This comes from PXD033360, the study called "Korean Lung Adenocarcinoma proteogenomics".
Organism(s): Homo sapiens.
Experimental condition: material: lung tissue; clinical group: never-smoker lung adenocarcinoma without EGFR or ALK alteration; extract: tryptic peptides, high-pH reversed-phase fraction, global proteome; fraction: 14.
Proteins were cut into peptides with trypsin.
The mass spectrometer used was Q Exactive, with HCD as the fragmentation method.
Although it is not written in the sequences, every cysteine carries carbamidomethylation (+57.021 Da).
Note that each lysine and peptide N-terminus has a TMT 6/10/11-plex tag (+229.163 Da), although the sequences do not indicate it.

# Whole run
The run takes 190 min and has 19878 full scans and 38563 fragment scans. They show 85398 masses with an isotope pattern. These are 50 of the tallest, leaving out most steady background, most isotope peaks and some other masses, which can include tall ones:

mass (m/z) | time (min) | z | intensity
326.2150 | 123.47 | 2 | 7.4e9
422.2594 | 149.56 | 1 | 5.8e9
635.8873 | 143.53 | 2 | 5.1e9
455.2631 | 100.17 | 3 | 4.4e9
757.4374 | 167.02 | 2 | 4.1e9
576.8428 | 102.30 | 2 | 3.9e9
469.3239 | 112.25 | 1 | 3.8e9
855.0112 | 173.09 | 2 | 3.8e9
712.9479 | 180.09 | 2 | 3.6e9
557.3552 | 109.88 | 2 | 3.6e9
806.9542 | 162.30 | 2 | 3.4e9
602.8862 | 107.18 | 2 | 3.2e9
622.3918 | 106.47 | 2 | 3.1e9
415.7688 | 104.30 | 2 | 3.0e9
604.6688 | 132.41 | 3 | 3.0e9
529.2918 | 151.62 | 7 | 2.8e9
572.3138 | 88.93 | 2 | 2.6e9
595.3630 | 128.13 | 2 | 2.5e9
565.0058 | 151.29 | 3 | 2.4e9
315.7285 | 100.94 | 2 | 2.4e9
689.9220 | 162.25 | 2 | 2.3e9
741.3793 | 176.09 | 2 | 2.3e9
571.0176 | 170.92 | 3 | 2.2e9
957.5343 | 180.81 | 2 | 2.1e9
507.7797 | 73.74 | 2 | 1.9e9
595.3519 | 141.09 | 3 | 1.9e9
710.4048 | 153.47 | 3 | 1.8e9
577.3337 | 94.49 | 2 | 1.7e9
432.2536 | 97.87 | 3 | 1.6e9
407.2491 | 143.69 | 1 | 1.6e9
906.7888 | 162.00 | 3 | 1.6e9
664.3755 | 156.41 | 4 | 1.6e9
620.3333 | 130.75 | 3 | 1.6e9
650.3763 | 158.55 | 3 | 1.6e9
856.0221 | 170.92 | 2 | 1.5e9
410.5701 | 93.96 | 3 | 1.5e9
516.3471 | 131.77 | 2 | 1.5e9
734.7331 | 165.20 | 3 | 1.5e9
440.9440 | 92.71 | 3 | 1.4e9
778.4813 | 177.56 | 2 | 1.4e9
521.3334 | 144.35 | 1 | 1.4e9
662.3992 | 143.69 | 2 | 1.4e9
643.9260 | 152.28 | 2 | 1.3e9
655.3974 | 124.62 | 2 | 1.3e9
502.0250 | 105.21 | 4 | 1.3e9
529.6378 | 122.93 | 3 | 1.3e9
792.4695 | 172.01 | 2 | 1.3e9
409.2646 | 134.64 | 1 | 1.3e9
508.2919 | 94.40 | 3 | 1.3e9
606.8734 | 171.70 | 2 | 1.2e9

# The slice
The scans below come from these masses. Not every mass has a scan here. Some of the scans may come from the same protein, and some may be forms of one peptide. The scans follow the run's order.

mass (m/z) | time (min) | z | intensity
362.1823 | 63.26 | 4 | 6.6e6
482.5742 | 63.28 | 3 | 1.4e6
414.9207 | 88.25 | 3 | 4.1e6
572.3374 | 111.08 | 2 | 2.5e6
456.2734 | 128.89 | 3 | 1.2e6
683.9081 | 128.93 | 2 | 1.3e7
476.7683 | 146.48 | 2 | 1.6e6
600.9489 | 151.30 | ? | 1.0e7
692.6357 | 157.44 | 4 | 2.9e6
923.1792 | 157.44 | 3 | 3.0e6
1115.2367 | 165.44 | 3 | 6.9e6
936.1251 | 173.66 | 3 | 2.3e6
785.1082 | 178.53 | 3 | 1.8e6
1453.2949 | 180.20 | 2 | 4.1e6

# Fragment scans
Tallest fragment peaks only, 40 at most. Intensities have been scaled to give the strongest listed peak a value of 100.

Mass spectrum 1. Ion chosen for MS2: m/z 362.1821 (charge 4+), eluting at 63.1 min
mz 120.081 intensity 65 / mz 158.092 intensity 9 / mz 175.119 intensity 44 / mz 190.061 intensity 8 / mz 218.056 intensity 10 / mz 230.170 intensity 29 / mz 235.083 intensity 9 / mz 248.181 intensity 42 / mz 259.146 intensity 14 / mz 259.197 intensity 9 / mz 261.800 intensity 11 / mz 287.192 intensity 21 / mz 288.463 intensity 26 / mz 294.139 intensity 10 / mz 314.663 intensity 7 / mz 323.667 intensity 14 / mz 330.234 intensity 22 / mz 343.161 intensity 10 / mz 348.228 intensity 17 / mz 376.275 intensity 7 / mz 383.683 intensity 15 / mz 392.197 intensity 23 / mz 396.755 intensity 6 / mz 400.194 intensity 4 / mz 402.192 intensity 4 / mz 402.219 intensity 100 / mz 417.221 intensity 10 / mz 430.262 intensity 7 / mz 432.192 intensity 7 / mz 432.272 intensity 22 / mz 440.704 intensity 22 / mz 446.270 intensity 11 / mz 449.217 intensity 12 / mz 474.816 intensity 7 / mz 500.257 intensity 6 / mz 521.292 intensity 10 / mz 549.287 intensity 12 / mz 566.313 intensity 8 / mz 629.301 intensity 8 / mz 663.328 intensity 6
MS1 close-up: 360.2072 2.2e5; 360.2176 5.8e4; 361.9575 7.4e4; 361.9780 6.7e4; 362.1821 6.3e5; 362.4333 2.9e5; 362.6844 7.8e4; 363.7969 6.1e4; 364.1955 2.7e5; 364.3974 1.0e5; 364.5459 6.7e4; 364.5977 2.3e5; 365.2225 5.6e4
Proposed peptide: GDFNHERGER [0.99]
Protein: Sodium/potassium-transporting ATPase subunit beta-1 (ATP1B1, P05026)
Labelled peaks:
120.081  F immonium
158.092  y1-NH3
175.119  y1
230.170  tag ion
259.146  y4 2+
259.197  a1
261.800  y6 3+
287.192  b1
314.663  y5-H2O 2+
323.667  y5 2+
383.683  y6-NH3 2+
392.197  y6 2+
402.219  b2
440.704  y7-NH3 2+
449.217  y7 2+
500.257  y4-NH3
521.292  a3
549.287  b3
629.301  y5-NH3
663.328  b4

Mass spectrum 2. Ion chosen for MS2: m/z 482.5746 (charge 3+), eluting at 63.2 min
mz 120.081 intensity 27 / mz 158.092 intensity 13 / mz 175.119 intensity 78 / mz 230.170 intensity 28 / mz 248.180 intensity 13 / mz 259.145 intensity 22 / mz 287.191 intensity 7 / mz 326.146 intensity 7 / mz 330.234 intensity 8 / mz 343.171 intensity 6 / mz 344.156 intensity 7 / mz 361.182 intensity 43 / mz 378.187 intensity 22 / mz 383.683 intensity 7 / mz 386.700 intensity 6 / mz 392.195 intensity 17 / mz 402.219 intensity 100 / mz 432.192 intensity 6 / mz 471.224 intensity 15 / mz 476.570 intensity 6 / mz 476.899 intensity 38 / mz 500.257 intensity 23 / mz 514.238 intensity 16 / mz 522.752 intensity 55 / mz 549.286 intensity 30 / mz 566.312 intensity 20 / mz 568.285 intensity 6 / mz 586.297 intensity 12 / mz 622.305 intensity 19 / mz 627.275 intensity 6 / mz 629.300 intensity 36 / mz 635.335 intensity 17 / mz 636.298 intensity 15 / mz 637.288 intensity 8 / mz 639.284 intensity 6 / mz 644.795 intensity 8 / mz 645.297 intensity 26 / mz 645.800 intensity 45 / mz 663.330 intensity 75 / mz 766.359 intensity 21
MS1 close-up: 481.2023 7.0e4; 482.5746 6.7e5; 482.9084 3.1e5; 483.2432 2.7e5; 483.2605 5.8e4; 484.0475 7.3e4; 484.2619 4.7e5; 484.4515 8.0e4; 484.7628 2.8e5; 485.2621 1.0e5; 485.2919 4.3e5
Same neutral mass as scan 1, at another charge and at about the same time. Shared peaks include that scan's b1, b2, b3, b4, y1, y4 2+ and y6 2+.
Proposed peptide: GDFNHERGER [0.99]
Protein: Sodium/potassium-transporting ATPase subunit beta-1 (ATP1B1, P05026)
Labelled peaks:
120.081  F immonium
158.092  y1-NH3
175.119  y1
230.170  tag ion
259.145  y4 2+
287.191  b1
343.171  y3-H2O
344.156  y3-NH3
361.182  y3
383.683  y6-NH3 2+
392.195  y6 2+
402.219  b2
476.570  precursor-H2O 3+
476.899  precursor-NH3 3+
500.257  y4-NH3
514.238  y8-NH3 2+
522.752  y8 2+
549.286  b3
629.300  y5-NH3
635.335  a4
636.298  b9 2+
663.330  b4
766.359  y6-NH3

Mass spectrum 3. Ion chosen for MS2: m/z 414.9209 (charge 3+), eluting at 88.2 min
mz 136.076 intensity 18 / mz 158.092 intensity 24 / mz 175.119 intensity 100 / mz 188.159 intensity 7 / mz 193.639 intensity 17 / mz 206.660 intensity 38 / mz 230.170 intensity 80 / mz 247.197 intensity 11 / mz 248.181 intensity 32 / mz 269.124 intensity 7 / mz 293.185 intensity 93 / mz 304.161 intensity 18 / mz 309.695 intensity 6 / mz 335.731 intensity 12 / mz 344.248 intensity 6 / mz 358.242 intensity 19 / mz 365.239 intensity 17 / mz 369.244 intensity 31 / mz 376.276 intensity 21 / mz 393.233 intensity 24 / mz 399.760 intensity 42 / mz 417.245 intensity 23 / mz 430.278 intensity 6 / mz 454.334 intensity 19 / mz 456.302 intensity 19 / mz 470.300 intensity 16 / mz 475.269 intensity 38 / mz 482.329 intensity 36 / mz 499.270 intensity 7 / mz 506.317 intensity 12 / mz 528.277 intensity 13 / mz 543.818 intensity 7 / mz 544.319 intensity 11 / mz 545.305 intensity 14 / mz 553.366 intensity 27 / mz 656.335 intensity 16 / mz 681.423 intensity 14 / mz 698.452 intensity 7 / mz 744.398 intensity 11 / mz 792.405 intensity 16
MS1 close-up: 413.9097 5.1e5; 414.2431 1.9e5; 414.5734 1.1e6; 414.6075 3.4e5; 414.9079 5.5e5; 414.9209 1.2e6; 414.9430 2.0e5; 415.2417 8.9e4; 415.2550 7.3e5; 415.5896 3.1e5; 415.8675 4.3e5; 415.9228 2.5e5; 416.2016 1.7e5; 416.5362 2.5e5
Proposed peptide: RIAQQLER [0.99]
Protein: Charged multivesicular body protein 6 (CHMP6, Q96FZ7)
Labelled peaks:
158.092  y1-NH3
175.119  y1
193.639  b1 2+
230.170  tag ion
304.161  y2
417.245  y3
470.300  b6 2+
482.329  b2-NH3
528.277  y4-NH3
545.305  y4
553.366  b3-NH3
656.335  y5-NH3
681.423  b4-NH3
698.452  b4
744.398  y6

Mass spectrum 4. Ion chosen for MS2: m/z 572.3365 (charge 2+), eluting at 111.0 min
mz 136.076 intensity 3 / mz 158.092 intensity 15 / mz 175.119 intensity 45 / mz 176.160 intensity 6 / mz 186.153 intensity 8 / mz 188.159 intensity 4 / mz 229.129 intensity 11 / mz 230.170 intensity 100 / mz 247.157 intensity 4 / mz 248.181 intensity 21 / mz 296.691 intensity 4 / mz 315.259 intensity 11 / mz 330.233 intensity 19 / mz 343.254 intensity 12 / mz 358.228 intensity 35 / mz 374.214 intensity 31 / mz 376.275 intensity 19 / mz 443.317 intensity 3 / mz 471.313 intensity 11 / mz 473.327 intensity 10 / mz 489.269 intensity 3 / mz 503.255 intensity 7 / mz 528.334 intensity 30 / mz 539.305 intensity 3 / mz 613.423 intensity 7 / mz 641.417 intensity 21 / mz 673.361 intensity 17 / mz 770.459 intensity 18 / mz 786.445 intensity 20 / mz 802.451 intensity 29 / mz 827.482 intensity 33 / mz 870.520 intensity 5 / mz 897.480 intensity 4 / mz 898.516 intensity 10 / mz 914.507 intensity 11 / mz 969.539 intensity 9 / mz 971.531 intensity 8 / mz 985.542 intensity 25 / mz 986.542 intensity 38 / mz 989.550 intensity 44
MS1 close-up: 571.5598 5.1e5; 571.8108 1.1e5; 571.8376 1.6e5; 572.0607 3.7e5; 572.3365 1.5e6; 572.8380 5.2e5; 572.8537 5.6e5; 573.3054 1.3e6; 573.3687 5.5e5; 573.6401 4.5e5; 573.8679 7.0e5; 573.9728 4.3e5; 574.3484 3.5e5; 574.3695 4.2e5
Proposed peptide: QLGLEGAAR [0.99]
Protein: S1 RNA-binding domain-containing protein 1 (SRBD1, Q8N5C6)
Labelled peaks:
158.092  y1-NH3
175.119  y1
229.129  y2-NH3
230.170  tag ion
330.233  a1
358.228  b1
374.214  y4
443.317  a2
471.313  b2
503.255  y5
528.334  b3
613.423  a4
641.417  b4
673.361  y7
770.459  b5
786.445  y8
827.482  b6
870.520  a7
898.516  b7

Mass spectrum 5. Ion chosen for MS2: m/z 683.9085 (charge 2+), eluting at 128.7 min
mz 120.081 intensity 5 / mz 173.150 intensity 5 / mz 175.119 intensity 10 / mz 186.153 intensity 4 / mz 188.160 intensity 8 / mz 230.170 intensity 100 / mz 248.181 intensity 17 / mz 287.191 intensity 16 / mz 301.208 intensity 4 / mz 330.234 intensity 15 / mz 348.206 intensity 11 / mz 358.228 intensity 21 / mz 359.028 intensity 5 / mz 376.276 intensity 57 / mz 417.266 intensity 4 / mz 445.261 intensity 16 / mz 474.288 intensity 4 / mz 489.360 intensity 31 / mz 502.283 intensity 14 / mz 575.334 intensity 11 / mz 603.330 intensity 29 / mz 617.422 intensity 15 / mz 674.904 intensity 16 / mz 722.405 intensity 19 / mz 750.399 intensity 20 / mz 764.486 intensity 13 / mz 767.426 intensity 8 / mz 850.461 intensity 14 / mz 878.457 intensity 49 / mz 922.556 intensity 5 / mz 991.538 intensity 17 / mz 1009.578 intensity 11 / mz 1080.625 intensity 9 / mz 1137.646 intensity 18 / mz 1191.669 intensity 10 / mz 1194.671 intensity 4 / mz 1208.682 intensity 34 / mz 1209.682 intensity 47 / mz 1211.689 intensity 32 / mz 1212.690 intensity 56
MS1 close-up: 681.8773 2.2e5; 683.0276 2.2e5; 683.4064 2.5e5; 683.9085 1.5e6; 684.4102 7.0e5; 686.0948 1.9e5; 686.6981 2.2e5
Proposed peptide: GASGTFQLK [0.99]
Protein: Heterochromatin protein 1-binding protein 3 (HP1BP3, Q5SSJ5)
Labelled peaks:
120.081  F immonium
230.170  tag ion
287.191  b1
330.234  a2
358.228  b2
376.276  y1
417.266  a3
445.261  b3
474.288  a4
489.360  y2
502.283  b4
575.334  a5
603.330  b5
617.422  y3
674.904  precursor-H2O 2+
722.405  a6
750.399  b6
764.486  y4
850.461  a7
878.457  b7
922.556  y6
991.538  b8
1080.625  y8

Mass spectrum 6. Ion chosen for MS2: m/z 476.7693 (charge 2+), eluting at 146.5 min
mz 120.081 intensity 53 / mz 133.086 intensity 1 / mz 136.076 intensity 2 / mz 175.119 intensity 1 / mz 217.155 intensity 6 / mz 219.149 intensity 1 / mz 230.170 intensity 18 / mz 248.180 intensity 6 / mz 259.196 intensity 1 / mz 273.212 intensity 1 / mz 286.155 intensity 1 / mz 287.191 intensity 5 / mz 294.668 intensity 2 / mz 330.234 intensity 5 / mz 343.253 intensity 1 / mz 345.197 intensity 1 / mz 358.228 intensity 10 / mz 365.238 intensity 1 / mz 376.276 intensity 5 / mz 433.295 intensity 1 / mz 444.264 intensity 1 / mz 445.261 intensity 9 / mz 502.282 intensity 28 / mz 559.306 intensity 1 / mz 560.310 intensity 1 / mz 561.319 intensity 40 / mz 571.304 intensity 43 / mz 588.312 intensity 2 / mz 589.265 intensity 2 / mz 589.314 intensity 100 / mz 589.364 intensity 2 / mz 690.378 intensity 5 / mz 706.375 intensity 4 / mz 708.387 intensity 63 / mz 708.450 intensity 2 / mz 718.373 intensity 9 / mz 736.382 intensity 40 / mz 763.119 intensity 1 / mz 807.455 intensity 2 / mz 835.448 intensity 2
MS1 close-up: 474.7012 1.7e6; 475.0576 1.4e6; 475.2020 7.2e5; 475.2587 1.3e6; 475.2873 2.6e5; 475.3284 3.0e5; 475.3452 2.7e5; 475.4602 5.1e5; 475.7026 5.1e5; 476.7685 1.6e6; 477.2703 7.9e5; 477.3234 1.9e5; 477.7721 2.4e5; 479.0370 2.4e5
Proposed peptide: GASGSFVV [0.99]
Protein: Heterochromatin protein 1-binding protein 3 (HP1BP3, Q5SSJ5)
Labelled peaks:
120.081  F immonium
217.155  y2
230.170  tag ion
259.196  a1
287.191  b1
330.234  a2
358.228  b2
445.261  b3
502.282  b4
561.319  a5
571.304  b5-H2O
589.314  b5
708.387  a6
718.373  b6-H2O
736.382  b6
807.455  a7
835.448  b7

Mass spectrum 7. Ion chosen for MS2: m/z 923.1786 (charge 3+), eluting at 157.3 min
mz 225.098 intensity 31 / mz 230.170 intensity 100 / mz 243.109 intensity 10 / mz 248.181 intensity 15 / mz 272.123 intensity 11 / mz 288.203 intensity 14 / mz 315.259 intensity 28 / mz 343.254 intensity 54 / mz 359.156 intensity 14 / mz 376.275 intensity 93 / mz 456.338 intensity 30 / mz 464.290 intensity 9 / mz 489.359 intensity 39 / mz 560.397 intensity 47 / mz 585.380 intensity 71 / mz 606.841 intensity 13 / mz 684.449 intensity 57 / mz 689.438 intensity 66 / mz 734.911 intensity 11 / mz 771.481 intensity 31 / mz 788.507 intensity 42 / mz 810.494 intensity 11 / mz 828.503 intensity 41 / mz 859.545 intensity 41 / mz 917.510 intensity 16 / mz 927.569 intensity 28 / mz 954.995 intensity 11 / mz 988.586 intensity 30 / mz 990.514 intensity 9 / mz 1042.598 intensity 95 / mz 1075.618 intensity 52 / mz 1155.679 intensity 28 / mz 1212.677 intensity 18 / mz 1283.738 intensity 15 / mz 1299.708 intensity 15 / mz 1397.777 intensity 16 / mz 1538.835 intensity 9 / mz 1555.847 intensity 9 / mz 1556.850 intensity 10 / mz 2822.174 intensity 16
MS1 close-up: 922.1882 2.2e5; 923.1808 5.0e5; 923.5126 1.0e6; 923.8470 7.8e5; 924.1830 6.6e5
Proposed peptide: ILEVSGVDLQNASHSEAVEAIK [0.99]
Protein: InaD-like protein (PATJ, Q8NI35)
Labelled peaks:
225.098  internal SH
230.170  tag ion
243.109  internal QN
272.123  internal GVD
315.259  a1
343.254  b1
359.156  internal SGVD
376.275  y1
456.338  b2
489.359  y2
560.397  y3
585.380  b3
606.841  y9 2+
684.449  b4
689.438  y4
771.481  b5
788.507  y5
810.494  b6-H2O
828.503  b6
859.545  y6
917.510  precursor-NH3 3+
927.569  b7
954.995  b16 2+
988.586  y7
990.514  b17 2+
1042.598  b8
1075.618  y8
1155.679  b9
1212.677  y9
1283.738  b10
1299.708  y10
1397.777  b11
1538.835  b13-NH3
1555.847  b13
1556.850  b13 iso1

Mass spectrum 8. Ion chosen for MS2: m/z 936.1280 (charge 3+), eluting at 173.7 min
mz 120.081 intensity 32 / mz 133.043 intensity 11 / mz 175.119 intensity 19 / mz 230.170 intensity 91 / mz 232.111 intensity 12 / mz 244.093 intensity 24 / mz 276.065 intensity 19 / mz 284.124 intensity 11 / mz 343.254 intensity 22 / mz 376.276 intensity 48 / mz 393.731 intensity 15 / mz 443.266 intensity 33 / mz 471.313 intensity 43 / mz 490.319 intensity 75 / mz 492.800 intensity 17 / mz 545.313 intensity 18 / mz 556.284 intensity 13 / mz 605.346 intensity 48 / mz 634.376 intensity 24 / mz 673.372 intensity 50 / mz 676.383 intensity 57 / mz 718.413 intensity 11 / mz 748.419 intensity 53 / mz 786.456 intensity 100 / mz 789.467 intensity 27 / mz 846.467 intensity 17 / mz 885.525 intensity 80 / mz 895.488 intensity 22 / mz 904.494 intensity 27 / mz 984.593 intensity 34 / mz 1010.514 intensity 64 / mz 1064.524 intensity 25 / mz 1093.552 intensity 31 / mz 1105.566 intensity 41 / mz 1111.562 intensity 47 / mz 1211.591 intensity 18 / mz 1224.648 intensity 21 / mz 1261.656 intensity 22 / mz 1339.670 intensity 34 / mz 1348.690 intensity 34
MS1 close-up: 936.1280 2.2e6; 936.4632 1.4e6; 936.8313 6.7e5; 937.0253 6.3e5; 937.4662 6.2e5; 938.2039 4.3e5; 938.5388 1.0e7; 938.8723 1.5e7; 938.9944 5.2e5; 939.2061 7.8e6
Proposed peptide: LQYNFDTIDQQFCDLADNK [0.99]
Protein: Protein ELYS (AHCTF1, Q8WYP5)
Labelled peaks:
120.081  F immonium
133.043  C(cam) immonium
230.170  tag ion
244.093  internal DQ
276.065  internal CD
343.254  b1
376.276  y1
471.313  b2
490.319  y2
605.346  y3
634.376  b3
676.383  y4
748.419  b4
789.467  y5
895.488  b5
904.494  y6
1010.514  b6
1064.524  y7
1093.552  b7-H2O
1111.562  b7
1211.591  y8
1224.648  b8
1339.670  b9

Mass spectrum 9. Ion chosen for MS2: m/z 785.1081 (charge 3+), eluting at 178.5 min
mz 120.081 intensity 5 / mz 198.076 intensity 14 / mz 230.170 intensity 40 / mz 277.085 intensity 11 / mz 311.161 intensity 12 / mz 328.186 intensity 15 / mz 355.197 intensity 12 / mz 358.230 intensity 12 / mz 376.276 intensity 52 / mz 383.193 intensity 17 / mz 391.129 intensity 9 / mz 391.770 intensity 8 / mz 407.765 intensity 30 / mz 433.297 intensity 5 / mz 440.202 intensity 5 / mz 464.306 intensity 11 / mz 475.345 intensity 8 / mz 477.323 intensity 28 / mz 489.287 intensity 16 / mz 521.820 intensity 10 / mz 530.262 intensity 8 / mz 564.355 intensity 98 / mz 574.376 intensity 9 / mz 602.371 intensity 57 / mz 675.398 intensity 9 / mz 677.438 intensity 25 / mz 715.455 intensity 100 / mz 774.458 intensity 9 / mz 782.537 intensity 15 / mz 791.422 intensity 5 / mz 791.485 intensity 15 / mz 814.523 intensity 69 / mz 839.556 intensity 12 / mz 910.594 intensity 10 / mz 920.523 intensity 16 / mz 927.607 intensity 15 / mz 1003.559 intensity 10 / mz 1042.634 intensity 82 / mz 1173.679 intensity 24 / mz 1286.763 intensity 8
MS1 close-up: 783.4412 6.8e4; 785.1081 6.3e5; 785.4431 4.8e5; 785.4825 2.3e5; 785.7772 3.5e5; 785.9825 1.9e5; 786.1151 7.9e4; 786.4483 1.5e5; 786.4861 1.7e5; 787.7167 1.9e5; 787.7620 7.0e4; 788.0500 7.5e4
Proposed peptide: TGTIIVIDMLM(+15.99)ENISTK [0.98]
Protein: Tyrosine-protein phosphatase non-receptor type 6 (PTPN6, P29350)
Labelled peaks:
230.170  tag ion
277.085  internal M(+15.99)E
328.186  internal VID
376.276  y1
391.129  internal M(+15.99)EN
477.323  y2
489.287  b3
564.355  y3
574.376  a4
602.371  b4
677.438  y4
715.455  b5
774.458  y5-NH3
791.485  y5
814.523  b6
920.523  y6
927.607  b7
1003.559  y7-CH4SO
1042.634  b8
1173.679  b9
1286.763  b10

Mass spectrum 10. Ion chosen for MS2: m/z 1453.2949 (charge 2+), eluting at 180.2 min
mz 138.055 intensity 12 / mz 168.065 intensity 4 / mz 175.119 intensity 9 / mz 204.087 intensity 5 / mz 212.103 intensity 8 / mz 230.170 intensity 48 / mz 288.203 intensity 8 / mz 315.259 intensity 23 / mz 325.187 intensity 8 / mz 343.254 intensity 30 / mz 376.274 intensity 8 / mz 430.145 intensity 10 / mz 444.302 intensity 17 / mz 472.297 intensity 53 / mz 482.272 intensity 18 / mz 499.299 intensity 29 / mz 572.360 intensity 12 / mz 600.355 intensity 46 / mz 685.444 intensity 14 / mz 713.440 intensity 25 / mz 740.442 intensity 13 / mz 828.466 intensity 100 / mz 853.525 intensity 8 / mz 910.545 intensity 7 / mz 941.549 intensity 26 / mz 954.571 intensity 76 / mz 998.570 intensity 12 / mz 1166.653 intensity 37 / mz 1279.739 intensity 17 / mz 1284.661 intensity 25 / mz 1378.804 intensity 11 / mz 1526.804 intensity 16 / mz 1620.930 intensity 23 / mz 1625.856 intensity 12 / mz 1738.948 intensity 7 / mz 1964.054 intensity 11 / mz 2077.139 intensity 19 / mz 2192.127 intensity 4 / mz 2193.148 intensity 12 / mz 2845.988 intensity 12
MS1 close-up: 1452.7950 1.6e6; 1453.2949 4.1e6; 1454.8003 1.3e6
Proposed peptide: LEQLDLGGNDLEVLPDTLGALPNLR picked at isotope +1 [0.99]
Protein: Protein scribble homolog (SCRIB, Q14160)
Labelled peaks:
175.119  y1
212.103  internal PN
230.170  tag ion
288.203  y2
315.259  a1
325.187  internal LPN
343.254  b1
444.302  a2
472.297  b2
482.272  y4-NH3
499.299  y4
572.360  a3
600.355  b3
685.444  a4
713.440  b4
740.442  y7
828.466  b5
853.525  y8
941.549  b6
954.571  y9
998.570  b7
1166.653  y11
1279.739  y12
1284.661  b10
1378.804  y13
1620.930  y15
1625.856  b13
1738.948  b14
1964.054  y19
2077.139  y20

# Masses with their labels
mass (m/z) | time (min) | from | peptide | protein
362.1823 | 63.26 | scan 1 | GDFNHERGER | ATP1B1
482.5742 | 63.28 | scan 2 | GDFNHERGER | ATP1B1
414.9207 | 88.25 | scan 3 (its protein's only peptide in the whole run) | RIAQQLER | CHMP6 (rests on one peptide)
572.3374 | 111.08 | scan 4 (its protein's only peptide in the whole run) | QLGLEGAAR | SRBD1 (rests on one peptide)
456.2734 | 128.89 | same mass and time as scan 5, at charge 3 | GASGTFQLK | HP1BP3
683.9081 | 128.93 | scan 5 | GASGTFQLK | HP1BP3
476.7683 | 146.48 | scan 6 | GASGSFVV | HP1BP3
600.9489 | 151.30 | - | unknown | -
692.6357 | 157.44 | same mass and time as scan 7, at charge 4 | ILEVSGVDLQNASHSEAVEAIK | PATJ
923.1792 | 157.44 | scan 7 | ILEVSGVDLQNASHSEAVEAIK | PATJ
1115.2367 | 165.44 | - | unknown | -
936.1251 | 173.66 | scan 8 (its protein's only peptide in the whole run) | LQYNFDTIDQQFCDLADNK | AHCTF1 (rests on one peptide)
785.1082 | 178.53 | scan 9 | TGTIIVIDMLM(+15.99)ENISTK | PTPN6
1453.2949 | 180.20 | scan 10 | LEQLDLGGNDLEVLPDTLGALPNLR picked at isotope +1 | SCRIB

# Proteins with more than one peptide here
- Scans 5 and 6: 2 peptides of Heterochromatin protein 1-binding protein 3 (HP1BP3, Q5SSJ5). These scans cover residues 223-230 and 321-329 of its 553 residues.